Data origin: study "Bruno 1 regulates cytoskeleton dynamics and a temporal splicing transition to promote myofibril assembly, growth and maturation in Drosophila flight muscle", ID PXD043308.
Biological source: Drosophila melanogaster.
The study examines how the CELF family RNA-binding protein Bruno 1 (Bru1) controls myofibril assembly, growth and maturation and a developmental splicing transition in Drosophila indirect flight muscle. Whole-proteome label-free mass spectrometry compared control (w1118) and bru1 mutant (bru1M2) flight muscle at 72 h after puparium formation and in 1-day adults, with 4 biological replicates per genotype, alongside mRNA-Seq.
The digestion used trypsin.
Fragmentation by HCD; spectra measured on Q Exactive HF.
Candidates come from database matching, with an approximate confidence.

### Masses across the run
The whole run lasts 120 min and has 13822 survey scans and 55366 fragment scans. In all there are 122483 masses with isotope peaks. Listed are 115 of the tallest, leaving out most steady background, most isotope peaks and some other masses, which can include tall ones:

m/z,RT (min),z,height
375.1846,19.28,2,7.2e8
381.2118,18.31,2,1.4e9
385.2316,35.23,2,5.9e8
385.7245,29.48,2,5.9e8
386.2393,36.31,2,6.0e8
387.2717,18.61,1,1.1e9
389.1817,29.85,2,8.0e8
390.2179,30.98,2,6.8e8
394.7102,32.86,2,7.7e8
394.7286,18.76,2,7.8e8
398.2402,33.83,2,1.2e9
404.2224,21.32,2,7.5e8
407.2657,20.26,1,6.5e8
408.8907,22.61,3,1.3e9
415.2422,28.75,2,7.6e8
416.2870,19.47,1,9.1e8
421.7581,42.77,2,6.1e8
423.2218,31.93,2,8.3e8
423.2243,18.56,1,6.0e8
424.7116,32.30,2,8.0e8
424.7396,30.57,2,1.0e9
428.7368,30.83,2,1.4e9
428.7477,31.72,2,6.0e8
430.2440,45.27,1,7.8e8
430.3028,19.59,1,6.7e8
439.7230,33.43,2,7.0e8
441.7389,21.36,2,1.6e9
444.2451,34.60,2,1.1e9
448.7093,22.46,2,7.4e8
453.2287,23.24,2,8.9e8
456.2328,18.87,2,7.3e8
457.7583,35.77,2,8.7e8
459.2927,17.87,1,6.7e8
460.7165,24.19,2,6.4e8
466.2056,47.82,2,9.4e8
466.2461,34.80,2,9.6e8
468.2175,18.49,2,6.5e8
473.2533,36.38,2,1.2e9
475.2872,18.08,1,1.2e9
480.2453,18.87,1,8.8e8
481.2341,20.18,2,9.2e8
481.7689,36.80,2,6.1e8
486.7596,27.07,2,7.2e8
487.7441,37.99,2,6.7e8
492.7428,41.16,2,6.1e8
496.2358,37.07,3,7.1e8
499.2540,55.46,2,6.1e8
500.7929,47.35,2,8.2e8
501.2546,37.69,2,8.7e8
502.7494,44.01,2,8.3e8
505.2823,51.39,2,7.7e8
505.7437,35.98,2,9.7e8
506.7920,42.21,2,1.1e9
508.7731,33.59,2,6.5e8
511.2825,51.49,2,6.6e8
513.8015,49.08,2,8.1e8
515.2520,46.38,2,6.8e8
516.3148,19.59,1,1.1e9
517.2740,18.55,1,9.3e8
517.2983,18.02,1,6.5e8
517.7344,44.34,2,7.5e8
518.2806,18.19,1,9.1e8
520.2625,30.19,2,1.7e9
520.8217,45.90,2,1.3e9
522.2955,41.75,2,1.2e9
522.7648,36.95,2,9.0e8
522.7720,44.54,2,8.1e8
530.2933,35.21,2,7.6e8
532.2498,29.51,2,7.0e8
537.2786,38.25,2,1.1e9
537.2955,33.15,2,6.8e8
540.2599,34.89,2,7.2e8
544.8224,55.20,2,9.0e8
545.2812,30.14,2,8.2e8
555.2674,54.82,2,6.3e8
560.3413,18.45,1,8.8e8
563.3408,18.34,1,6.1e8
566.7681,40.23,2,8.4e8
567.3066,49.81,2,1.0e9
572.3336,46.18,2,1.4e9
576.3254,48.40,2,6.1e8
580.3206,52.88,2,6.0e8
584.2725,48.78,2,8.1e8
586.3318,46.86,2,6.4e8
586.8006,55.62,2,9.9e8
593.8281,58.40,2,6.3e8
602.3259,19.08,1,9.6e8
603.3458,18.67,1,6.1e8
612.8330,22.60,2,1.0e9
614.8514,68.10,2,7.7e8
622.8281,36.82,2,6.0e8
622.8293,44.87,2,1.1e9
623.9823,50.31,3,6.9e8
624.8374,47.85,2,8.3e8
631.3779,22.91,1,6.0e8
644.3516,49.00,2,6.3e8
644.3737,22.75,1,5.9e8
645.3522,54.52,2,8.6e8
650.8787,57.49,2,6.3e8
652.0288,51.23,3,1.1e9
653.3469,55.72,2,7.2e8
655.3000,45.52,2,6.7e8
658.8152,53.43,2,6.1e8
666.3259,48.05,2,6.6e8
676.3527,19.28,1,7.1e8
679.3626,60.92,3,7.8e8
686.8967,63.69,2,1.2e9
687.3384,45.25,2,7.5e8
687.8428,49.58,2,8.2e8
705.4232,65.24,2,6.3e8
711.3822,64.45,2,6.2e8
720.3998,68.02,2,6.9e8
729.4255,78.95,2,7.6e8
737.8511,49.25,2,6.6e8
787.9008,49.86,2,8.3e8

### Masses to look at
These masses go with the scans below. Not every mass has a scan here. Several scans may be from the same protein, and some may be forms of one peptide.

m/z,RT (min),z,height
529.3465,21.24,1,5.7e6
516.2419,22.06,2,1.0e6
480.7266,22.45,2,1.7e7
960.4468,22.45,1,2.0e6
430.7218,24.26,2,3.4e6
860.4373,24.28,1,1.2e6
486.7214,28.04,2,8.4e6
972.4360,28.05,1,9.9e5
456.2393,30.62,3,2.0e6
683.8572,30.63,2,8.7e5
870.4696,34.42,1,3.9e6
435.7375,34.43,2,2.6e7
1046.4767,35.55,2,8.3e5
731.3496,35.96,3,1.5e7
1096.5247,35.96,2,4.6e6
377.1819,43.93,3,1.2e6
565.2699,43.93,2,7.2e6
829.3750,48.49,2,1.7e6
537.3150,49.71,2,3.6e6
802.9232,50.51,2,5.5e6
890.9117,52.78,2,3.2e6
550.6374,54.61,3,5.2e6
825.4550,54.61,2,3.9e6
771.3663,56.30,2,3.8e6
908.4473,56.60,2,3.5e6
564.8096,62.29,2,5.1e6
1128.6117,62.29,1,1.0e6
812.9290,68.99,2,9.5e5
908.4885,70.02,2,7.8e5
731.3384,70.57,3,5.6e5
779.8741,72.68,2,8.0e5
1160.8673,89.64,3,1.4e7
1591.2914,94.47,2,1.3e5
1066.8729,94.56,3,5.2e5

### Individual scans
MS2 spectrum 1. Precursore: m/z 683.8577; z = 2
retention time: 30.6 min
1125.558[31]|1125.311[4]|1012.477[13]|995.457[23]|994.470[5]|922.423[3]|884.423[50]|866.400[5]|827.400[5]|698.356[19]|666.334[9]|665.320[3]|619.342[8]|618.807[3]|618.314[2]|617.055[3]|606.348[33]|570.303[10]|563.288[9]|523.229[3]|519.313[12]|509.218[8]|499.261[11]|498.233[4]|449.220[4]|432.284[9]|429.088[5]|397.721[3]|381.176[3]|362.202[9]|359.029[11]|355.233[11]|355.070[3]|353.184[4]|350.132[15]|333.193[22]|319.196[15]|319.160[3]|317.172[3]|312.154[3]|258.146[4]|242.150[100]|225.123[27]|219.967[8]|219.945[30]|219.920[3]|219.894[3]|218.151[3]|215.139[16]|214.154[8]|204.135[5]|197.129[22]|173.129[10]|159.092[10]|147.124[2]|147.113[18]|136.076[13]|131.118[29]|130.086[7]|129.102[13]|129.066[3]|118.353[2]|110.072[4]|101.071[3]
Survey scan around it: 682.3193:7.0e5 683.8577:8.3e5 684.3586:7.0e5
Top hit: LQIQGEGAAHSAGK (confidence 99%)
From: RH64870p (Ucp4A, Q9VX14)
Fragment ions: 101.071 -> imm. Q, 110.072 -> imm. H, 129.066 -> internal GA, 129.102 -> y1-H2O, 130.086 -> y1-NH3, 147.113 -> y1, 204.135 -> y2, 214.154 -> a2, 225.123 -> b2-NH3, 242.150 -> b2, 258.146 -> y3-NH3, 355.233 -> b3, 362.202 -> y4, 498.233 -> y11-NH3^2, 499.261 -> y5, 563.288 -> y12^2, 570.303 -> y6, 618.314 -> y13-H2O^2, 618.807 -> y13-NH3^2, 698.356 -> y8, 827.400 -> y9, 866.400 -> y10-H2O, 884.423 -> y10, 994.470 -> y11-H2O, 995.457 -> y11-NH3, 1012.477 -> y11, 1125.558 -> y12

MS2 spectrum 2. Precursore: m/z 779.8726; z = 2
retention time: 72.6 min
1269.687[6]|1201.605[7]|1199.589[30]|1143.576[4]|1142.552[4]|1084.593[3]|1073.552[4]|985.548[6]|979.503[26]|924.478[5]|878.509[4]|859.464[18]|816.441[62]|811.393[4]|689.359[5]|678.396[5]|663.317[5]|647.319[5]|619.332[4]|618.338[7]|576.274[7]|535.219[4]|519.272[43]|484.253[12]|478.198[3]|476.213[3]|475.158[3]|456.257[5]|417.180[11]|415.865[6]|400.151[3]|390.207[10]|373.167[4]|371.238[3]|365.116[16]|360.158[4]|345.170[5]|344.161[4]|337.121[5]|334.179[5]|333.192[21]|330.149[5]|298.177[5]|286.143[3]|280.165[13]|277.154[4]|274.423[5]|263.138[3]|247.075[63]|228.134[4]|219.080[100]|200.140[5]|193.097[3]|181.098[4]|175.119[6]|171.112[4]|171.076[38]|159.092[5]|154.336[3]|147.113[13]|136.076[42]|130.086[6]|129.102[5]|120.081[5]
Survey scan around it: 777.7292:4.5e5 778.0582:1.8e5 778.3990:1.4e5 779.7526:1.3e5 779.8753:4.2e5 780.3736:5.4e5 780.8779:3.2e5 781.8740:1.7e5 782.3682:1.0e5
Top hit: DMIGYYPTVWWK (confidence 99%)
From: Transporter (CG1732, Q6NND1)
Fragment ions: 129.102 -> y1-H2O, 130.086 -> y1-NH3, 136.076 -> imm. Y, 147.113 -> y1, 159.092 -> imm. W, 171.112 -> internal IG, 219.080 -> a2, 247.075 -> b2, 280.165 -> internal PTV-H2O, 298.177 -> internal PTV, 333.192 -> y2, 345.170 -> internal WW-CO, 360.158 -> b3, 373.167 -> internal WW, 417.180 -> b4, 484.253 -> internal PTVW, 519.272 -> y3, 618.338 -> y4, 816.441 -> y6, 979.503 -> y7, 1199.589 -> y9

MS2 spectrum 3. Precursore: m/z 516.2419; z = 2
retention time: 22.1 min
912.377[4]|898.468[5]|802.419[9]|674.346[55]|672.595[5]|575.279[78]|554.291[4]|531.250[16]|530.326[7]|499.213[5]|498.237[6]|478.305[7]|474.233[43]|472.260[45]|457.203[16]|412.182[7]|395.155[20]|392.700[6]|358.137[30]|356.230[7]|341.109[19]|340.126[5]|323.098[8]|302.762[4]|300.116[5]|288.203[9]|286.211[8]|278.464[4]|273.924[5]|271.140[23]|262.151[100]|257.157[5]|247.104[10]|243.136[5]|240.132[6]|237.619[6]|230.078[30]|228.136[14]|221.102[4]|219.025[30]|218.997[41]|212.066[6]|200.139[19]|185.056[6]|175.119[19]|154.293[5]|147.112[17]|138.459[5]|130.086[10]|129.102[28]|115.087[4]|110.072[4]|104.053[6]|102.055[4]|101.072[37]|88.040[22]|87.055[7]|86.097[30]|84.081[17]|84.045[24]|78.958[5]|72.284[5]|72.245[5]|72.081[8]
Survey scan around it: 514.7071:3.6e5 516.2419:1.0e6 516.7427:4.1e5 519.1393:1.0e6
Top hit: DNQVTPDSR (confidence 99%)
From: Ubiquinone biosynthesis protein COQ4 homolog, mitochondrial (Coq4, Q9VVG6)
Fragment ions: 72.081 -> imm. V, 84.045 -> imm. Q-NH3, 87.055 -> imm. N, 88.040 -> a1, 101.072 -> imm. Q, 175.119 -> y1, 200.139 -> internal QV-CO, 212.066 -> b2-H2O, 228.136 -> internal QV, 230.078 -> b2, 237.619 -> y4^2, 262.151 -> y2, 340.126 -> b3-H2O, 341.109 -> b3-NH3, 358.137 -> b3, 392.700 -> y7-H2O^2, 457.203 -> b4, 474.233 -> y4, 575.279 -> y5, 674.346 -> y6

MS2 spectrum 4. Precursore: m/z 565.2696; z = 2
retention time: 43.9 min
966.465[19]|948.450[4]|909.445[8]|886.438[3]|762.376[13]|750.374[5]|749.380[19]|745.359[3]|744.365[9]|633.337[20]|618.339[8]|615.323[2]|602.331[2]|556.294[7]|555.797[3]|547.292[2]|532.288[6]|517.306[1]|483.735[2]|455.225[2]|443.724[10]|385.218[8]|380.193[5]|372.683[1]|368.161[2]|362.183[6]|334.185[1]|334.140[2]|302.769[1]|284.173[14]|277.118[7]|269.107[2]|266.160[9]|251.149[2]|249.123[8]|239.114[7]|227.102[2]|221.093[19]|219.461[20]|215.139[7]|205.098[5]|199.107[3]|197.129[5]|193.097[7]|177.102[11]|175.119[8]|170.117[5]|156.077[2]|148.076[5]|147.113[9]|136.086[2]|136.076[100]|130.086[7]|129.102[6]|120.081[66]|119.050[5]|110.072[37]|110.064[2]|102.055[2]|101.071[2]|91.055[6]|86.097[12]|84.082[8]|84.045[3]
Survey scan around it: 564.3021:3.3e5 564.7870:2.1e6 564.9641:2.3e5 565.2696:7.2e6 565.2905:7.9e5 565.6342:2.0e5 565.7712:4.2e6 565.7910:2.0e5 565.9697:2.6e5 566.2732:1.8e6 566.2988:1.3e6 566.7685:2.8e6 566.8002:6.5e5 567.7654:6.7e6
Top hit: YGFETFTHK (confidence 99%)
From: Aldehyde dehydrogenase type III, isoform Q (Aldh-III, A0A0C4DHC8)
Fragment ions: 84.045 -> imm. E-H2O, 84.082 -> imm. K-NH3, 102.055 -> imm. E, 110.072 -> imm. H, 120.081 -> imm. F, 129.102 -> y1-H2O, 130.086 -> y1-NH3, 136.076 -> imm. Y, 147.113 -> y1, 177.102 -> internal GF-CO, 193.097 -> a2, 205.098 -> internal GF, 221.093 -> b2, 239.114 -> internal TH, 249.123 -> internal TF, 266.160 -> y2-H2O, 277.118 -> internal FE, 284.173 -> y2, 334.140 -> internal GFE, 368.161 -> b3, 372.683 -> y6-H2O^2, 385.218 -> y3, 455.225 -> y7^2, 483.735 -> y8^2, 532.288 -> y4, 615.323 -> y5-H2O, 633.337 -> y5, 744.365 -> y6-H2O, 745.359 -> y6-NH3, 762.376 -> y6, 909.445 -> y7, 948.450 -> y8-H2O, 966.465 -> y8
Likely interfering peptide: EIHMQMALR, 2+, precursor 564.79. Ions: 175.119 -> y1, 380.193 -> b3, 618.339 -> y5, 749.380 -> y6, 886.438 -> y7

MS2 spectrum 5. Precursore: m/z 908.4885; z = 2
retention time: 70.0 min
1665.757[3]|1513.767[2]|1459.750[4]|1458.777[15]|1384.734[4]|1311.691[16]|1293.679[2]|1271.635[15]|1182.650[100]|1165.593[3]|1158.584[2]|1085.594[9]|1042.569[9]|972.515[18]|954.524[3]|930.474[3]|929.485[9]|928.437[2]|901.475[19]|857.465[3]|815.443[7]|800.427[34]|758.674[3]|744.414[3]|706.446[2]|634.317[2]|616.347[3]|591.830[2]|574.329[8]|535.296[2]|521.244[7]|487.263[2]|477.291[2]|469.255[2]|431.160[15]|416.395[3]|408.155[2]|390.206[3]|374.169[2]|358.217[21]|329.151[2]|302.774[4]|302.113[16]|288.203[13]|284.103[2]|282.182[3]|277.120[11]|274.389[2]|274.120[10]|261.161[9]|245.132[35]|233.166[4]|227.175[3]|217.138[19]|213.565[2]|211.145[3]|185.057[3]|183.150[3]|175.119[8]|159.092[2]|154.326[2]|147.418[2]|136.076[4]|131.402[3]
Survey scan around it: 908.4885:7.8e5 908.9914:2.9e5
Top hit: MLLFEPLATPEGQLTR (confidence 99%)
From: SET and MYND domain containing, arthropod-specific, member 6 (SmydA-6, A1ZAP0)
Fragment ions: 175.119 -> y1, 183.150 -> internal PL-CO, 211.145 -> internal PL, 217.138 -> a2, 227.175 -> internal LL, 233.166 -> internal LF-CO, 245.132 -> b2, 261.161 -> internal LF, 277.120 -> internal FE, 282.182 -> internal PLA, 358.217 -> b3, 374.169 -> internal FEP, 390.206 -> internal LFE, 574.329 -> y5, 591.830 -> y11^2, 800.427 -> y7, 901.475 -> y8, 972.515 -> y9, 1085.594 -> y10, 1182.650 -> y11, 1293.679 -> y12-H2O, 1311.691 -> y12

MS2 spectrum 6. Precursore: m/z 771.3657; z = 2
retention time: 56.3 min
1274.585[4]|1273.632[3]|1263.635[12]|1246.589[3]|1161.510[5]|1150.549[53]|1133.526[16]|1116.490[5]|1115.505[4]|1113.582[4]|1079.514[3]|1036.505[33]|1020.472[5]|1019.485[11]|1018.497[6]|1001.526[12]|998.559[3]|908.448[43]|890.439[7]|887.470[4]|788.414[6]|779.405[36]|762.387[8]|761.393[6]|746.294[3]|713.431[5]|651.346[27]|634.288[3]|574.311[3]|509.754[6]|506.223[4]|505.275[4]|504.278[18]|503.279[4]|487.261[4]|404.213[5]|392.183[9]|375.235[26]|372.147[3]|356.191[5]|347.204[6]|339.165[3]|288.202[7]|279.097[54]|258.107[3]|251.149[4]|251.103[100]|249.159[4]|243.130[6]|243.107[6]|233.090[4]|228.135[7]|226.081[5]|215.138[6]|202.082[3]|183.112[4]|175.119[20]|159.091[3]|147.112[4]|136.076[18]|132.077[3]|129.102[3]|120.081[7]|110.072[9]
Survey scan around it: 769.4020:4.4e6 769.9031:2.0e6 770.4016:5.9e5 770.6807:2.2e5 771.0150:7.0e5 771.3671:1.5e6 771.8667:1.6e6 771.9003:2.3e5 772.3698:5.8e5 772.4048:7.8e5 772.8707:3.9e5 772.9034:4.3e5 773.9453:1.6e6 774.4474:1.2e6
Top hit: DYLNQEQFESLR (confidence 99%)
From: Klaroid, isoform D (koi, A1Z6Q0)
Fragment ions: 120.081 -> imm. F, 136.076 -> imm. Y, 175.119 -> y1, 228.135 -> internal LN, 243.107 -> internal NQ, 251.103 -> a2, 258.107 -> internal QE, 279.097 -> b2, 288.202 -> y2, 356.191 -> internal LNQ, 375.235 -> y3, 392.183 -> b3, 504.278 -> y4, 506.223 -> b4, 509.754 -> y8-H2O^2, 634.288 -> b5, 651.346 -> y5, 746.294 -> b6-NH3, 761.393 -> y6-H2O, 779.405 -> y6, 890.439 -> y7-H2O, 908.448 -> y7, 1018.497 -> y8-H2O, 1019.485 -> y8-NH3, 1036.505 -> y8, 1133.526 -> y9-NH3, 1150.549 -> y9, 1263.635 -> y10

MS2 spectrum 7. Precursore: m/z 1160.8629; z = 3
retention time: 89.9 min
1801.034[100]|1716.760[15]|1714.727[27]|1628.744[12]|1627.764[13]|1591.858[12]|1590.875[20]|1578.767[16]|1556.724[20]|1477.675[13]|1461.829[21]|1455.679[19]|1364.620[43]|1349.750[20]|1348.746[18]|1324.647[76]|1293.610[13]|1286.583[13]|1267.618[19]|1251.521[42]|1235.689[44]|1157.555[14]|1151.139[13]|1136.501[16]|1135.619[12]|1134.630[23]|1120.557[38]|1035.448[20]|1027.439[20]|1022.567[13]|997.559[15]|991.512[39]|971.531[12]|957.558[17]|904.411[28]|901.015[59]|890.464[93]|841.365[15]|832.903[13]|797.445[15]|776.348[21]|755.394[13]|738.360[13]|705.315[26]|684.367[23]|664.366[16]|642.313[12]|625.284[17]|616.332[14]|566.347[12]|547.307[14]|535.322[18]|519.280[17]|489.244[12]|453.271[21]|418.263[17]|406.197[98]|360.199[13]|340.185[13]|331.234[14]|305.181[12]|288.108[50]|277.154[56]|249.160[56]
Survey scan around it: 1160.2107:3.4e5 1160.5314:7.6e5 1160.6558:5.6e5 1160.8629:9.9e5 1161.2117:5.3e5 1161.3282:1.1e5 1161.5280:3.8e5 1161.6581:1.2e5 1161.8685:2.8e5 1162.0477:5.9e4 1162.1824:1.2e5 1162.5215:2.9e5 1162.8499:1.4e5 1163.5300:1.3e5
Top hit: HDMIAC[Carbamidomethyl]LGETTGEDALWTILDTMQASEEGQR with an M+2 precursor (confidence 90%)
From: Ubiquinone biosynthesis protein COQ4 homolog, mitochondrial (Coq4, Q9VVG6)
Fragment ions: 360.199 -> y3, 489.244 -> y4, 705.315 -> y6, 776.348 -> y7, 841.365 -> b7, 904.411 -> y8, 1027.439 -> b9, 1035.448 -> y9, 1136.501 -> y10, 1251.521 -> y11, 1364.620 -> y12, 1477.675 -> y13, 1578.767 -> y14, 1714.727 -> b16

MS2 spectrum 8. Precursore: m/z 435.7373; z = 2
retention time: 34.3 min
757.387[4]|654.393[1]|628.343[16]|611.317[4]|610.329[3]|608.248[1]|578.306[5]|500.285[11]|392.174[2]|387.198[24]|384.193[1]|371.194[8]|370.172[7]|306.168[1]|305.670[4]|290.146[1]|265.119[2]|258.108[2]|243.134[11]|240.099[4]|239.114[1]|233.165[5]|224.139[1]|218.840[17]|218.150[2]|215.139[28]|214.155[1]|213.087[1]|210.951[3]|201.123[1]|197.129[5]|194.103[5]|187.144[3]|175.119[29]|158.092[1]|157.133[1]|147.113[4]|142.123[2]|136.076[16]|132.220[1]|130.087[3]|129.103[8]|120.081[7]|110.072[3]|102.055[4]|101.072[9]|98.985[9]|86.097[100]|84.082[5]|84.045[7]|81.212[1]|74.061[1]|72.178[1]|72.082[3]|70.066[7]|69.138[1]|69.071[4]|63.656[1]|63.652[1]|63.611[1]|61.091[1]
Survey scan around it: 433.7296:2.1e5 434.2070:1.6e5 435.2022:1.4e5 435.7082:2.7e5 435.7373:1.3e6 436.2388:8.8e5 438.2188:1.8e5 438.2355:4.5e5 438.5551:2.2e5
Top hit: IEQLPDR (confidence 99%)
From: Transporter (CG1732, Q6NND1)
Fragment ions: 70.066 -> imm. P, 84.045 -> imm. E-H2O, 86.097 -> imm. L/I, 101.072 -> imm. Q, 102.055 -> imm. E, 158.092 -> y1-NH3, 175.119 -> y1, 213.087 -> internal PD, 215.139 -> a2, 240.099 -> internal EQ-H2O, 243.134 -> b2, 258.108 -> internal EQ, 290.146 -> y2, 305.670 -> y5-H2O^2, 370.172 -> y3-NH3, 371.194 -> b3, 387.198 -> y3, 500.285 -> y4, 610.329 -> y5-H2O, 611.317 -> y5-NH3, 628.343 -> y5, 757.387 -> y6

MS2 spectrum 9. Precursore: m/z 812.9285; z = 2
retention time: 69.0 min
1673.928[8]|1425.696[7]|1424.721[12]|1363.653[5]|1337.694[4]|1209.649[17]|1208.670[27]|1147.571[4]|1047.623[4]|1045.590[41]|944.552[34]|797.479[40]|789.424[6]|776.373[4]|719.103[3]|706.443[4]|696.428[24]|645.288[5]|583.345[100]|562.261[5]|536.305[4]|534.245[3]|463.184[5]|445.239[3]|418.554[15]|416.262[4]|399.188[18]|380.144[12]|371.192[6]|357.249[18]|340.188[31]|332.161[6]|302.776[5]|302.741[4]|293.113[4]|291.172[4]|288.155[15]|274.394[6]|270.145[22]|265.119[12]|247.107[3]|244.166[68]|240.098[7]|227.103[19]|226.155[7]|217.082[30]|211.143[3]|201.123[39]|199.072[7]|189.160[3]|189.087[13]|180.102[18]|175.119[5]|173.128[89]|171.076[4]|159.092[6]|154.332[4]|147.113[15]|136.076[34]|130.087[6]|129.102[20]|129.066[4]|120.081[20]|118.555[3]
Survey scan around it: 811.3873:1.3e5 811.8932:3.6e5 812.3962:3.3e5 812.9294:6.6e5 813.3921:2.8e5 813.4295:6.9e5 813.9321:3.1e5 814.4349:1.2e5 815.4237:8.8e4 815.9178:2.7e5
Top hit: SLSEYTFTLPELPK (confidence 99%)
From: Klaroid, isoform D (koi, A1Z6Q0)
Fragment ions: 120.081 -> imm. F, 129.102 -> y1-H2O, 130.087 -> y1-NH3, 136.076 -> imm. Y, 147.113 -> y1, 173.128 -> a2, 189.087 -> internal SE-CO, 199.072 -> internal SE-H2O, 201.123 -> b2, 211.143 -> internal LP, 217.082 -> internal SE, 226.155 -> y2-H2O, 227.103 -> internal PE, 244.166 -> y2, 247.107 -> internal YT-H2O, 265.119 -> internal YT, 270.145 -> b3-H2O, 288.155 -> b3, 293.113 -> internal EY, 340.188 -> internal LPE, 357.249 -> y3, 380.144 -> internal SEY, 399.188 -> b4-H2O, 583.345 -> y5, 696.428 -> y6, 797.479 -> y7, 944.552 -> y8, 1045.590 -> y9, 1337.694 -> y11, 1424.721 -> y12

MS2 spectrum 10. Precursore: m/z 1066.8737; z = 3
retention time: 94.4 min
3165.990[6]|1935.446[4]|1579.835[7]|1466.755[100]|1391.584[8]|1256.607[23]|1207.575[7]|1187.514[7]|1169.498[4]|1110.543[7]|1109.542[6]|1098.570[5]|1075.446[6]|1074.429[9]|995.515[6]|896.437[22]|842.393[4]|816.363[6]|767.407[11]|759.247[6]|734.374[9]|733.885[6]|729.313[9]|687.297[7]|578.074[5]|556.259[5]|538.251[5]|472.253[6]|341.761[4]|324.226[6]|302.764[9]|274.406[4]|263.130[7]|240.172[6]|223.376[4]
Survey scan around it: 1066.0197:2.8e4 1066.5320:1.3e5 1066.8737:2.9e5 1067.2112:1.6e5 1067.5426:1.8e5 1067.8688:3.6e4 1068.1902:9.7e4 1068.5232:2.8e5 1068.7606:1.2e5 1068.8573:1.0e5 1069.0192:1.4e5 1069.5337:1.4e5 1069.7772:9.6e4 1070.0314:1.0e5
Top hit: ETDPIMEEEIFGP[Oxidation]ILPIFNVESAYDAIK with an M+2 precursor (confidence 90%)
From: Aldehyde dehydrogenase type III, isoform Q (Aldh-III, A0A0C4DHC8)
Fragment ions: 324.226 -> internal ILP, 472.253 -> internal PIFN, 538.251 -> b5-H2O, 556.259 -> b5, 687.297 -> b6, 729.313 -> internal PIMEEE, 733.885 -> y13^2, 767.407 -> y7, 896.437 -> y8, 995.515 -> y9, 1074.429 -> b9, 1109.542 -> y10, 1110.543 -> y10+i, 1169.498 -> b10-H2O, 1187.514 -> b10, 1256.607 -> y11, 1391.584 -> b12, 1466.755 -> y13, 1579.835 -> y14

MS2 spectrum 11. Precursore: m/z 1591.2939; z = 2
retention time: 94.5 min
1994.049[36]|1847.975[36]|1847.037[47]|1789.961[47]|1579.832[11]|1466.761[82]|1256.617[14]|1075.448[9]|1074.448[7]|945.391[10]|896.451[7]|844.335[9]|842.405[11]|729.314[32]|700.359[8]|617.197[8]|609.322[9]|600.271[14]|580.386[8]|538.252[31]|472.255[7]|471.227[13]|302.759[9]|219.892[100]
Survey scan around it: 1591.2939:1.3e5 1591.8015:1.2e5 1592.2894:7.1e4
Top hit: ETDPIMEEEIFGPILPIFNVESAYDAIK with an M+1 precursor (confidence 90%)
From: Aldehyde dehydrogenase type III, isoform Q (Aldh-III, A0A0C4DHC8)
Fragment ions: 471.227 -> internal PIME, 472.255 -> internal PIFN, 538.252 -> b5-H2O, 600.271 -> internal PIMEE, 609.322 -> y5, 729.314 -> internal PIMEEE, 896.451 -> y8, 945.391 -> b8, 1074.448 -> b9, 1075.448 -> b9+i, 1256.617 -> y11, 1466.761 -> y13, 1579.832 -> y14, 1789.961 -> y16, 1994.049 -> y18

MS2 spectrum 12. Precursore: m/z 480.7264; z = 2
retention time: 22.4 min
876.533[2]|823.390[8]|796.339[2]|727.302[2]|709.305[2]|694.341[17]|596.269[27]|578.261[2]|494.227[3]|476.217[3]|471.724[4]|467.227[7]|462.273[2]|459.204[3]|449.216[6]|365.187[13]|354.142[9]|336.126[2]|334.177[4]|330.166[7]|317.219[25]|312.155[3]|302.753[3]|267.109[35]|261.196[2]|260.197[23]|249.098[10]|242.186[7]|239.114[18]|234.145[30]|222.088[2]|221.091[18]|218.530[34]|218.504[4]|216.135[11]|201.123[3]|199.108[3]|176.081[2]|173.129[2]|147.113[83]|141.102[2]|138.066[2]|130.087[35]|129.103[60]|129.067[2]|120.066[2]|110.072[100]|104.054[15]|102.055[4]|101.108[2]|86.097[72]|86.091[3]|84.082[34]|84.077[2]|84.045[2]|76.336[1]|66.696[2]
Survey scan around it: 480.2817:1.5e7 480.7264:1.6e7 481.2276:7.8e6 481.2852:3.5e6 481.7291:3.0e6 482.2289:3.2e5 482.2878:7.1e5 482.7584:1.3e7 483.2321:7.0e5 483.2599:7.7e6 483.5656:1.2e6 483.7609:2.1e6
Top hit: HESIEMSK (confidence 99%)
From: Transporter (CG1732, Q6NND1)
Fragment ions: 84.045 -> imm. E-H2O, 84.082 -> imm. K-NH3, 86.097 -> imm. L/I, 101.108 -> imm. K, 102.055 -> imm. E, 104.054 -> imm. M, 110.072 -> imm. H, 129.103 -> y1-H2O, 130.087 -> y1-NH3, 147.113 -> y1, 173.129 -> internal SI-CO, 201.123 -> internal SI, 216.135 -> y2-H2O, 234.145 -> y2, 239.114 -> a2, 249.098 -> b2-H2O, 267.109 -> b2, 312.155 -> internal ESI-H2O, 330.166 -> internal ESI, 336.126 -> b3-H2O, 354.142 -> b3, 365.187 -> y3, 449.216 -> b4-H2O, 467.227 -> b4, 471.724 -> prec-H2O^2, 476.217 -> y4-H2O, 494.227 -> y4, 578.261 -> b5-H2O, 596.269 -> b5, 694.341 -> y6, 709.305 -> b6-H2O, 727.302 -> b6, 796.339 -> b7-H2O, 823.390 -> y7

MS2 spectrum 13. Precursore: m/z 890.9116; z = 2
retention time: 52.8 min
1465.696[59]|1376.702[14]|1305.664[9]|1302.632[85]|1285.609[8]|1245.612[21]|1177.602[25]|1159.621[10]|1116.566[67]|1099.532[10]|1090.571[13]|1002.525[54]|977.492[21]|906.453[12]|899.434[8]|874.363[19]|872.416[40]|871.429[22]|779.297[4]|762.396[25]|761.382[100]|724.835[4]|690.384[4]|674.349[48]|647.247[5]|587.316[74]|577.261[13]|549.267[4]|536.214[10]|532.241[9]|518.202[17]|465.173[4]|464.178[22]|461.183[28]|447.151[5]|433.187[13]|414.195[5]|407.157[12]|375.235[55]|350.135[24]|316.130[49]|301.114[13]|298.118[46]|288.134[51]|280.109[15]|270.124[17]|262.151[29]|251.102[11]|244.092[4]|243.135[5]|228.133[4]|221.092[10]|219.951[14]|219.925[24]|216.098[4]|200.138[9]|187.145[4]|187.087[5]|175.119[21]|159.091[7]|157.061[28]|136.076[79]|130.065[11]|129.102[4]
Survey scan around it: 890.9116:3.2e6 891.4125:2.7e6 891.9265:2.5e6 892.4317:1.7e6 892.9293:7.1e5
Top hit: EWYGENIQSSPDLSR (confidence 99%)
From: Aldehyde dehydrogenase type III, isoform Q (Aldh-III, A0A0C4DHC8)
Fragment ions: 136.076 -> imm. Y, 159.091 -> imm. W, 175.119 -> y1, 200.138 -> internal NI-CO, 216.098 -> internal QS, 221.092 -> internal YG, 228.133 -> internal NI, 244.092 -> internal EN, 262.151 -> y2, 288.134 -> a2, 298.118 -> b2-H2O, 301.114 -> internal GEN, 316.130 -> b2, 350.135 -> internal YGE, 375.235 -> y3, 461.183 -> b3-H2O, 464.178 -> internal YGEN, 518.202 -> b4-H2O, 536.214 -> b4, 587.316 -> y5, 647.247 -> b5-H2O, 674.349 -> y6, 724.835 -> y13-NH3^2, 761.382 -> y7, 779.297 -> b6, 871.429 -> y8-H2O, 872.416 -> y8-NH3, 1002.525 -> y9, 1099.532 -> y10-NH3, 1116.566 -> y10, 1245.612 -> y11, 1285.609 -> y12-NH3, 1302.632 -> y12, 1465.696 -> y13

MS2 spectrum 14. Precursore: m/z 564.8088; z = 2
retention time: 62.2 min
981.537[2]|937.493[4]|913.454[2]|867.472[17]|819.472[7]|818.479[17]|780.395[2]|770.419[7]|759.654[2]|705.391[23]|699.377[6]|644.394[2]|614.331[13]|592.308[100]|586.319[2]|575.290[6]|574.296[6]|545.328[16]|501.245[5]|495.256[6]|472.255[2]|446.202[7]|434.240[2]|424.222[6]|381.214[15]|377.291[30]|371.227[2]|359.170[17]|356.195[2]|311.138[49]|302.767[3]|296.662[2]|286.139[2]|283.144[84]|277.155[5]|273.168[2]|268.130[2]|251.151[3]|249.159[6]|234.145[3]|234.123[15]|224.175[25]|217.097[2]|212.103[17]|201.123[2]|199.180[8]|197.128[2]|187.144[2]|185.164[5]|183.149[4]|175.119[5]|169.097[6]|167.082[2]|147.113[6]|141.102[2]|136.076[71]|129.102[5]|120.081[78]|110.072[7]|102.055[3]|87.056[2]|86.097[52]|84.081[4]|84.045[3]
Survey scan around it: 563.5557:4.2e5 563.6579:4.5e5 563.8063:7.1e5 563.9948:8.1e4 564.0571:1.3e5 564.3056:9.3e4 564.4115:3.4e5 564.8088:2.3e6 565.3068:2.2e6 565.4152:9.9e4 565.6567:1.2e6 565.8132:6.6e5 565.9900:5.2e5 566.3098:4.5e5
Top hit: FYIIPNFSK (confidence 99%)
From: Transporter (CG1732, Q6NND1)
Fragment ions: 84.081 -> imm. K-NH3, 86.097 -> imm. L/I, 87.056 -> imm. N, 120.081 -> imm. F, 129.102 -> y1-H2O, 136.076 -> imm. Y, 147.113 -> y1, 212.103 -> internal PN, 234.145 -> y2, 249.159 -> internal YI-CO, 277.155 -> internal YI, 283.144 -> a2, 296.662 -> y5^2, 311.138 -> b2, 381.214 -> y3, 424.222 -> b3, 446.202 -> internal PNFS, 472.255 -> internal IPNF, 495.256 -> y4, 574.296 -> y5-H2O, 592.308 -> y5, 705.391 -> y6, 818.479 -> y7, 981.537 -> y8
Likely interfering peptide: NFPALTYFR, 2+, precursor 564.79. Ions: 175.119 -> y1, 359.170 -> b3, 699.377 -> y5, 770.419 -> y6, 867.472 -> y7

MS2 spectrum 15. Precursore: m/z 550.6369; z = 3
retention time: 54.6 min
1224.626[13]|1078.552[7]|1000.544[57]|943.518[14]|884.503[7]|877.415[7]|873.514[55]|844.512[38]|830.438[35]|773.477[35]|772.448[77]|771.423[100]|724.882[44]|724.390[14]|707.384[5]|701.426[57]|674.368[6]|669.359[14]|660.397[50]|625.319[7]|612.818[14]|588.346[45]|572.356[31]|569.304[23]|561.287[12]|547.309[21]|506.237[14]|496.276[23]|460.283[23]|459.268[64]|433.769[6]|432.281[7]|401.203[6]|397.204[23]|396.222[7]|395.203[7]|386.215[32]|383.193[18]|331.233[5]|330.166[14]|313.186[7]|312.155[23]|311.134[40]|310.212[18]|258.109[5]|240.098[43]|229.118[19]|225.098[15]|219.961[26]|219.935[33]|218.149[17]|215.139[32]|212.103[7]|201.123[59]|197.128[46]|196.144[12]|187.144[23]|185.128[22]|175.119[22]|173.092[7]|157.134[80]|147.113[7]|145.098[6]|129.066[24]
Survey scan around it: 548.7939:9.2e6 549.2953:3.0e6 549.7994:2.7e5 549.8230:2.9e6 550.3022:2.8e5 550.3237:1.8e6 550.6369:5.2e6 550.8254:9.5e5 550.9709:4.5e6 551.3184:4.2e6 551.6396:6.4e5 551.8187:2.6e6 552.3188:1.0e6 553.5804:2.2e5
Top hit: ALQISHGIEEIGNIR (confidence 99%)
From: Transporter (CG1732, Q6NND1)
Fragment ions: 157.134 -> a2, 175.119 -> y1, 185.128 -> b2, 313.186 -> b3, 395.203 -> internal ISHG, 459.268 -> y4, 496.276 -> b5-NH3, 569.304 -> y10^2, 572.356 -> y5, 612.818 -> y11^2, 669.359 -> y12^2, 707.384 -> b7, 724.390 -> y13-H2O^2, 724.882 -> y13-NH3^2, 830.438 -> y7, 943.518 -> y8, 1000.544 -> y9, 1078.552 -> b10, 1224.626 -> y11
Likely interfering peptide: DLTALQATIR, 2+, precursor 551.32. Ions: 229.118 -> b2, 330.166 -> b3, 401.203 -> b4, 588.346 -> y5, 701.426 -> y6, 873.514 -> y8

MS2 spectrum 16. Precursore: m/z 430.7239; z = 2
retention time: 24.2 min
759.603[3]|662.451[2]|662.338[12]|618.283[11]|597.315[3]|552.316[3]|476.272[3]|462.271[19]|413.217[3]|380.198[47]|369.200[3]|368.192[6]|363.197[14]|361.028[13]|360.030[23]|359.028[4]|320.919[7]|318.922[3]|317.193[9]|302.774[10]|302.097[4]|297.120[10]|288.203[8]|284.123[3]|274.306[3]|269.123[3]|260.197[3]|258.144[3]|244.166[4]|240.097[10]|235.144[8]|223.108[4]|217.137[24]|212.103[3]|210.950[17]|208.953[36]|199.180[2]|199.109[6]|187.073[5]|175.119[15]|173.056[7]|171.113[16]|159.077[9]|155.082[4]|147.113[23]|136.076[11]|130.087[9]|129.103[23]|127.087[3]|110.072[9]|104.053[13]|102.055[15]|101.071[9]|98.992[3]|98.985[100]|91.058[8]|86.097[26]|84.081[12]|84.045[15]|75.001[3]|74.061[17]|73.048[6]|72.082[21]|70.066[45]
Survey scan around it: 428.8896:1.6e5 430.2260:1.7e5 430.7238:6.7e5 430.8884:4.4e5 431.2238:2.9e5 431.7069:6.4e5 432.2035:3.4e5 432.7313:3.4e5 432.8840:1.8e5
Top hit: TPGELSEK (confidence 95%)
From: Transporter (CG1732, Q6NND1)
Fragment ions: 70.066 -> imm. P, 74.061 -> a1, 84.045 -> imm. E-H2O, 84.081 -> imm. K-NH3, 86.097 -> imm. L/I, 102.055 -> imm. E, 129.103 -> y1-H2O, 130.087 -> y1-NH3, 147.113 -> y1, 171.113 -> a2, 199.109 -> b2, 258.144 -> y2-H2O, 284.123 -> internal PGE, 380.198 -> y7^2, 476.272 -> y4, 662.338 -> y6

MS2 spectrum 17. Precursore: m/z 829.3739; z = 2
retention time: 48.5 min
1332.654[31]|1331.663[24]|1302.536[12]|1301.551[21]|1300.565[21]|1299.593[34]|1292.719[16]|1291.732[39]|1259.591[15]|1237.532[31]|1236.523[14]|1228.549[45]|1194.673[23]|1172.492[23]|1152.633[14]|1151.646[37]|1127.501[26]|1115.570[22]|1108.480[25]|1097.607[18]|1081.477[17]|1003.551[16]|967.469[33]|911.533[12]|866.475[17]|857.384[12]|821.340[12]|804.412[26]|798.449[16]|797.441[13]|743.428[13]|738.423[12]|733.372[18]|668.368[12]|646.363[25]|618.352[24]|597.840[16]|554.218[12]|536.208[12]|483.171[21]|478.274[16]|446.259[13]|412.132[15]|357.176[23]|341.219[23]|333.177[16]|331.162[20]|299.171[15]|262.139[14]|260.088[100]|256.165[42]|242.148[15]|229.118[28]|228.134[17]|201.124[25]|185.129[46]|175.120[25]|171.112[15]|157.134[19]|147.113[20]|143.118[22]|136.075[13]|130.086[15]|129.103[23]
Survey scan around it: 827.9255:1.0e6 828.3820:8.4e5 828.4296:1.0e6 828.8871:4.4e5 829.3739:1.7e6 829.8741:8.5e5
Top hit: SGDVATC[Carbamidomethyl]YADATLADK (confidence 99%)
From: UDP-glucose 4-epimerase (Gale, Q9W0P5)
Fragment ions: 129.103 -> y1-H2O, 130.086 -> y1-NH3, 136.075 -> imm. Y, 147.113 -> y1, 260.088 -> b3, 262.139 -> y2, 333.177 -> y3, 446.259 -> y4, 733.372 -> y7, 804.412 -> y8, 967.469 -> y9, 1127.501 -> y10, 1228.549 -> y11, 1299.593 -> y12

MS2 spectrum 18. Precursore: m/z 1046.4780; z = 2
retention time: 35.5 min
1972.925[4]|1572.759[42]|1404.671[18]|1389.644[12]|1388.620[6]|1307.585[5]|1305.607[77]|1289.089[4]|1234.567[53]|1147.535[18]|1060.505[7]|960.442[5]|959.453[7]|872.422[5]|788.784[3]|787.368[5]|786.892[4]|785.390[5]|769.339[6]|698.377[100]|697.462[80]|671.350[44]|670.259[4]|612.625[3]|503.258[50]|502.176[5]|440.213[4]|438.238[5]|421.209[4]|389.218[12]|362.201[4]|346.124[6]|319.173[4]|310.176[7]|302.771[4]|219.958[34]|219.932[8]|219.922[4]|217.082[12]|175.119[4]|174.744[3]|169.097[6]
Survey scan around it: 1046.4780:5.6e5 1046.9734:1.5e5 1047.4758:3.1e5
Top hit: TDESSPAVASSTSSNPAPSSGR (confidence 99%)
From: RH64870p (Ucp4A, Q9VX14)
Fragment ions: 169.097 -> internal PA, 175.119 -> y1, 217.082 -> b2, 319.173 -> y3, 346.124 -> b3, 440.213 -> internal PAPSS, 502.176 -> b5-H2O, 503.258 -> y5, 671.350 -> y7, 769.339 -> b8-H2O, 785.390 -> y8, 786.892 -> y17^2, 872.422 -> y9, 959.453 -> y10, 1060.505 -> y11, 1147.535 -> y12, 1234.567 -> y13, 1305.607 -> y14, 1404.671 -> y15, 1572.759 -> y17

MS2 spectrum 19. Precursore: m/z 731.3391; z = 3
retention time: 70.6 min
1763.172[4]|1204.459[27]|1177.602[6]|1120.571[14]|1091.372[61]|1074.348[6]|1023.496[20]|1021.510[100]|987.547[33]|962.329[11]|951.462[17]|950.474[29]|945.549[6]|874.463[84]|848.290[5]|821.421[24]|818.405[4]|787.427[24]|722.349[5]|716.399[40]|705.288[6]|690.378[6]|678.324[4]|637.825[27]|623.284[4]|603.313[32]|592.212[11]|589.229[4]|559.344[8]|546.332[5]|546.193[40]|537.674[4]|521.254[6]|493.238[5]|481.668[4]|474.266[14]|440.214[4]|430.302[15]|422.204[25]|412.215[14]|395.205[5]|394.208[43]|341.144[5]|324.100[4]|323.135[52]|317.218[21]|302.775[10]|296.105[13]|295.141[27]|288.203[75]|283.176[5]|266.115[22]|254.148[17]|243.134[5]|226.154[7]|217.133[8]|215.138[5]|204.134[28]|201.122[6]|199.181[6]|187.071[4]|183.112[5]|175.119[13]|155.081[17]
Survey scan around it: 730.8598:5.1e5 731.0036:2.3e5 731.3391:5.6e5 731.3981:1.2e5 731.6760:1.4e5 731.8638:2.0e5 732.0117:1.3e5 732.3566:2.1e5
Top hit: C[Carbamidomethyl]YEEHENEIISALEADLR with an M+1 precursor (confidence 99%)
From: Aldehyde dehydrogenase type III, isoform Q (Aldh-III, A0A0C4DHC8)
Fragment ions: 175.119 -> y1, 183.112 -> internal IS-H2O, 187.071 -> internal AD, 201.122 -> internal IS, 215.138 -> internal EI-CO, 243.134 -> internal EI, 288.203 -> y2, 296.105 -> a2, 324.100 -> b2, 474.266 -> y4, 481.668 -> b7^2, 537.674 -> b8-NH3^2, 546.193 -> b8^2, 603.313 -> y5, 716.399 -> y6, 787.427 -> y7, 848.290 -> b6, 874.463 -> y8, 962.329 -> b7, 987.547 -> y9, 1074.348 -> b8-NH3, 1091.372 -> b8, 1204.459 -> b9

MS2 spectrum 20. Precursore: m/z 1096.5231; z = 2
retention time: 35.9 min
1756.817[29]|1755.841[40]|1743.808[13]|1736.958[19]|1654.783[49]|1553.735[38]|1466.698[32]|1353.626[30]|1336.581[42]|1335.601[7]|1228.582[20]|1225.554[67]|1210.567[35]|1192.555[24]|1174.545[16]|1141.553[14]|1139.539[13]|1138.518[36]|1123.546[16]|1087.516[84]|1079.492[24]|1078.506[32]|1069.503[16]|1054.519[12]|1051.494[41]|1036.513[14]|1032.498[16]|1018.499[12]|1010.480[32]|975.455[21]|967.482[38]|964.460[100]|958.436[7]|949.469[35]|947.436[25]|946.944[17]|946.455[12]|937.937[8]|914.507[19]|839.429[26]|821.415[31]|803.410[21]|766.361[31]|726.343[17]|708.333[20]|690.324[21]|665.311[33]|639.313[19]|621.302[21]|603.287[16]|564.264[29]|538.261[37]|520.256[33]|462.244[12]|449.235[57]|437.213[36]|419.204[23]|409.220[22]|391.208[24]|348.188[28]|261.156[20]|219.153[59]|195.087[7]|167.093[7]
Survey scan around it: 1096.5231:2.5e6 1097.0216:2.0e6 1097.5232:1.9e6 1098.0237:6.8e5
Top hit: ELGHTTSLQSSSPTTTDTSNK (confidence 99%)
From: Transporter (CG1732, Q6NND1)
Fragment ions: 167.093 -> internal GH-CO, 195.087 -> internal GH, 261.156 -> y2, 348.188 -> y3, 409.220 -> a4, 419.204 -> b4-H2O, 437.213 -> b4, 449.235 -> y4, 520.256 -> b5-H2O, 538.261 -> b5, 564.264 -> y5, 621.302 -> b6-H2O, 639.313 -> b6, 665.311 -> y6, 708.333 -> b7-H2O, 726.343 -> b7, 766.361 -> y7, 821.415 -> b8-H2O, 839.429 -> b8, 937.937 -> y18-H2O^2, 946.455 -> y9-H2O, 946.944 -> y18^2, 947.436 -> y9-NH3, 949.469 -> b9-H2O, 964.460 -> y9, 967.482 -> b9, 975.455 -> y19^2, 1036.513 -> b10-H2O, 1051.494 -> y10, 1054.519 -> b10, 1087.516 -> prec-H2O^2, 1123.546 -> b11-H2O, 1138.518 -> y11, 1141.553 -> b11, 1210.567 -> b12-H2O, 1225.554 -> y12, 1228.582 -> b12, 1335.601 -> y13-H2O, 1336.581 -> y13-NH3, 1353.626 -> y13, 1466.698 -> y14, 1553.735 -> y15, 1654.783 -> y16, 1743.808 -> b17, 1755.841 -> y17

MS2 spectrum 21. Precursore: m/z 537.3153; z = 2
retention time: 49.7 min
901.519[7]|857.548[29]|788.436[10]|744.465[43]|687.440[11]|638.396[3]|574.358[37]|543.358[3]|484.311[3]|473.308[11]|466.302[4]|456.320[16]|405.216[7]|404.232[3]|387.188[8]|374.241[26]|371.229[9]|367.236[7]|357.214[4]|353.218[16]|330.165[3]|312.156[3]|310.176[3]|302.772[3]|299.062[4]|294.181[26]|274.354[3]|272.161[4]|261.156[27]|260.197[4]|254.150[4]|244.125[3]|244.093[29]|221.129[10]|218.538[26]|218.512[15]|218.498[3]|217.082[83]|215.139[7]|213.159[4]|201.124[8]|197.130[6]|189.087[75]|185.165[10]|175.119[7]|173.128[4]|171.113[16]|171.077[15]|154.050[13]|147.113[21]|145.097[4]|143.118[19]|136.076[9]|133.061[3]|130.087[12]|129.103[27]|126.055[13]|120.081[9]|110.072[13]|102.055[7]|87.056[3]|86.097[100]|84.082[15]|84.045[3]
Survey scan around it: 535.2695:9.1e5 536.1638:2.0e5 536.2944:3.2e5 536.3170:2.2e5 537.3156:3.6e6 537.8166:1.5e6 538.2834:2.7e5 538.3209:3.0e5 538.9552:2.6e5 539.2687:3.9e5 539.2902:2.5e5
Top hit: SELGITVLNK (confidence 99%)
From: Ubiquinone biosynthesis protein COQ4 homolog, mitochondrial (Coq4, Q9VVG6)
Fragment ions: 84.045 -> imm. E-H2O, 84.082 -> imm. K-NH3, 86.097 -> imm. L/I, 87.056 -> imm. N, 102.055 -> imm. E, 129.103 -> y1-H2O, 130.087 -> y1-NH3, 143.118 -> internal LG-CO, 147.113 -> y1, 171.113 -> internal LG, 173.128 -> internal TV-CO, 185.165 -> internal VL-CO, 189.087 -> a2, 197.130 -> internal IT-H2O, 201.124 -> internal TV, 213.159 -> internal VL, 215.139 -> internal IT, 217.082 -> b2, 254.150 -> internal GIT-H2O, 261.156 -> y2, 272.161 -> internal GIT, 312.156 -> b3-H2O, 330.165 -> b3, 357.214 -> y3-NH3, 371.229 -> internal GITV, 374.241 -> y3, 387.188 -> b4, 473.308 -> y4, 574.358 -> y5, 687.440 -> y6, 744.465 -> y7, 857.548 -> y8

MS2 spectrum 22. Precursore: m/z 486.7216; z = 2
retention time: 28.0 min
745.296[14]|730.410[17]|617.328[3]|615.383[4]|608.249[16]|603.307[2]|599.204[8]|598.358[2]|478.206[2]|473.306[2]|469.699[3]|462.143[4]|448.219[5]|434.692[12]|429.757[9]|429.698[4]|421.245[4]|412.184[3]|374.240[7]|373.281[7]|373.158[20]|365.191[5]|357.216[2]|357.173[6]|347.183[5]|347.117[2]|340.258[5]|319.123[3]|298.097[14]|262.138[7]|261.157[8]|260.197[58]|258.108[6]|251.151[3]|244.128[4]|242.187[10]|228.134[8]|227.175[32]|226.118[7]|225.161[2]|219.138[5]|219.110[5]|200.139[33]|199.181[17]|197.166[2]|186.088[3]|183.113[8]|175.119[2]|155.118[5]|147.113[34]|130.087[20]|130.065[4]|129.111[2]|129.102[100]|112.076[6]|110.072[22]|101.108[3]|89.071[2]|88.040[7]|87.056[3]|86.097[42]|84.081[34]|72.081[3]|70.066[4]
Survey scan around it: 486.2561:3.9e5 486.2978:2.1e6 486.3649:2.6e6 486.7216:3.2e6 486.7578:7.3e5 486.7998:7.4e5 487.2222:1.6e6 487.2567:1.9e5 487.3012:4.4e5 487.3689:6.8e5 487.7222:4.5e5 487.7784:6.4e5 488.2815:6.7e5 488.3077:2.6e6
Top hit: NLHC[Carbamidomethyl]WDK (confidence 99%)
From: Transporter (CG1732, Q6NND1)
Fragment ions: 84.081 -> imm. K-NH3, 86.097 -> imm. L/I, 87.056 -> a1, 88.040 -> imm. D, 101.108 -> imm. K, 110.072 -> imm. H, 129.102 -> y1-H2O, 130.087 -> y1-NH3, 147.113 -> y1, 200.139 -> a2, 228.134 -> b2, 244.128 -> y2-H2O, 262.138 -> y2, 347.183 -> b3-H2O, 365.191 -> b3, 373.158 -> y5^2, 429.698 -> y6^2, 448.219 -> y3, 462.143 -> internal C[Carbamidomethyl]WD, 478.206 -> prec-NH3^2, 599.204 -> internal HC[Carbamidomethyl]WD, 608.249 -> y4

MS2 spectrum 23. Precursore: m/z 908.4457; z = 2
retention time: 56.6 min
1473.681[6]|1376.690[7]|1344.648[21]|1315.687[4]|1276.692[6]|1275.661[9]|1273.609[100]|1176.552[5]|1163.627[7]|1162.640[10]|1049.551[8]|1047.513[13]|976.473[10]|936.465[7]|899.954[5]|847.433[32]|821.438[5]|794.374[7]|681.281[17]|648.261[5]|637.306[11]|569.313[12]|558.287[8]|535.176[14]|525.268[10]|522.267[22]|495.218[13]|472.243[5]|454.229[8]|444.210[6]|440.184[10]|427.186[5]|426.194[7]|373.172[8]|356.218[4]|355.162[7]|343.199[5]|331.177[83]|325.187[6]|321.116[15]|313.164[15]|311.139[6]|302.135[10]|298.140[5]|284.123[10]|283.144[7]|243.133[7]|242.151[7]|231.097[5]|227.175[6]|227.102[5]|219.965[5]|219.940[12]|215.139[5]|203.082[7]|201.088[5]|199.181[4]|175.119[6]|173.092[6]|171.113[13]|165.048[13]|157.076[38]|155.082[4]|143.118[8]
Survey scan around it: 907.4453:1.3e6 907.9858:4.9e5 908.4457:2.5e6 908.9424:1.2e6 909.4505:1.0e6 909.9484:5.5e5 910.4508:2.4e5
Top hit: AVATEAPEAEPLDAFER (confidence 99%)
From: Ubiquinone biosynthesis protein COQ4 homolog, mitochondrial (Coq4, Q9VVG6)
Fragment ions: 143.118 -> a2, 171.113 -> b2, 175.119 -> y1, 242.151 -> b3, 284.123 -> internal ATE-H2O, 298.140 -> internal EAP, 302.135 -> internal ATE, 325.187 -> b4-H2O, 343.199 -> b4, 373.172 -> internal ATEA, 427.186 -> internal EAPE, 454.229 -> b5-H2O, 472.243 -> b5, 522.267 -> y4, 525.268 -> b6-H2O, 847.433 -> y7, 976.473 -> y8, 1047.513 -> y9, 1176.552 -> y10, 1273.609 -> y11, 1344.648 -> y12, 1473.681 -> y13

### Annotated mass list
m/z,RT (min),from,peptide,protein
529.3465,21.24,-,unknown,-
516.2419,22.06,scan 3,DNQVTPDSR,Coq4
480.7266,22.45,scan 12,HESIEMSK,Transporter (Q6NND1)
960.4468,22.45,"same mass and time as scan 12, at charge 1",HESIEMSK,Transporter (Q6NND1)
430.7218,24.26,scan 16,TPGELSEK,Transporter (Q6NND1)
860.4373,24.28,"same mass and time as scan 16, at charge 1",TPGELSEK,Transporter (Q6NND1)
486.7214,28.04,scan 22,NLHC[Carbamidomethyl]WDK,Transporter (Q6NND1)
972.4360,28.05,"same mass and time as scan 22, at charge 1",NLHC[Carbamidomethyl]WDK,Transporter (Q6NND1)
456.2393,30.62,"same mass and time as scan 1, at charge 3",LQIQGEGAAHSAGK,Ucp4A
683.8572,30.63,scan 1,LQIQGEGAAHSAGK,Ucp4A
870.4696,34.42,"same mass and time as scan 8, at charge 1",IEQLPDR,Transporter (Q6NND1)
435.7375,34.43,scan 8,IEQLPDR,Transporter (Q6NND1)
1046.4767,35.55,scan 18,TDESSPAVASSTSSNPAPSSGR,Ucp4A
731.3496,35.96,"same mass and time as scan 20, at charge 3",ELGHTTSLQSSSPTTTDTSNK,Transporter (Q6NND1)
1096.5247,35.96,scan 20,ELGHTTSLQSSSPTTTDTSNK,Transporter (Q6NND1)
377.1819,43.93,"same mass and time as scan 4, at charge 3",YGFETFTHK,Aldh-III
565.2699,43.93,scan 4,YGFETFTHK,Aldh-III
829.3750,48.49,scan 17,SGDVATC[Carbamidomethyl]YADATLADK,Gale
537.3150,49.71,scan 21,SELGITVLNK,Coq4
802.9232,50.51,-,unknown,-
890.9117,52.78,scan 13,EWYGENIQSSPDLSR,Aldh-III
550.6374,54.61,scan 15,ALQISHGIEEIGNIR,Transporter (Q6NND1)
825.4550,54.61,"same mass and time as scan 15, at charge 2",ALQISHGIEEIGNIR,Transporter (Q6NND1)
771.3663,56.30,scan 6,DYLNQEQFESLR,koi
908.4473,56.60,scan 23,AVATEAPEAEPLDAFER,Coq4
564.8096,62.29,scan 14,FYIIPNFSK,Transporter (Q6NND1)
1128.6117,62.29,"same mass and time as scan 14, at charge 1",FYIIPNFSK,Transporter (Q6NND1)
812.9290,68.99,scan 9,SLSEYTFTLPELPK,koi
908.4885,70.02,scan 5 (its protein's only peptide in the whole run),MLLFEPLATPEGQLTR,SmydA-6 (rests on one peptide)
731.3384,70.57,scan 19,C[Carbamidomethyl]YEEHENEIISALEADLR with an M+1 precursor,Aldh-III
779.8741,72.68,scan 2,DMIGYYPTVWWK,Transporter (Q6NND1)
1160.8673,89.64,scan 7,HDMIAC[Carbamidomethyl]LGETTGEDALWTILDTMQASEEGQR with an M+2 precursor,Coq4
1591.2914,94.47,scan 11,ETDPIMEEEIFGPILPIFNVESAYDAIK with an M+1 precursor,Aldh-III
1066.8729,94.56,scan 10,ETDPIMEEEIFGP[Oxidation]ILPIFNVESAYDAIK with an M+2 precursor,Aldh-III

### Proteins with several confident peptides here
- Scans 1 and 18: 2 peptides of RH64870p (Ucp4A, Q9VX14). These scans cover residues 5-26 and 68-81 of its 340 residues.
- Scans 2, 8, 12, 14, 15, 16, 20 and 22: 8 peptides of Transporter (CG1732, Q6NND1). These scans cover residues 18-46, 52-58, 195-201, 235-249, 308-316, 524-535 and 597-604 of its 636 residues.
- Scans 3, 7, 21 and 23: 4 peptides of Ubiquinone biosynthesis protein COQ4 homolog, mitochondrial (Coq4, Q9VVG6). These scans cover residues 27-43, 75-105, 141-149 and 258-267 of its 268 residues.
- Scans 4, 10, 11, 13 and 19: 4 peptides of Aldehyde dehydrogenase type III, isoform Q (Aldh-III, A0A0C4DHC8). These scans cover residues 102-119, 336-350, 392-419 and 483-491 of its 564 residues.
- Scans 6 and 9: 2 peptides of Klaroid, isoform D (koi, A1Z6Q0). These scans cover residues 373-386 and 391-402 of its 449 residues.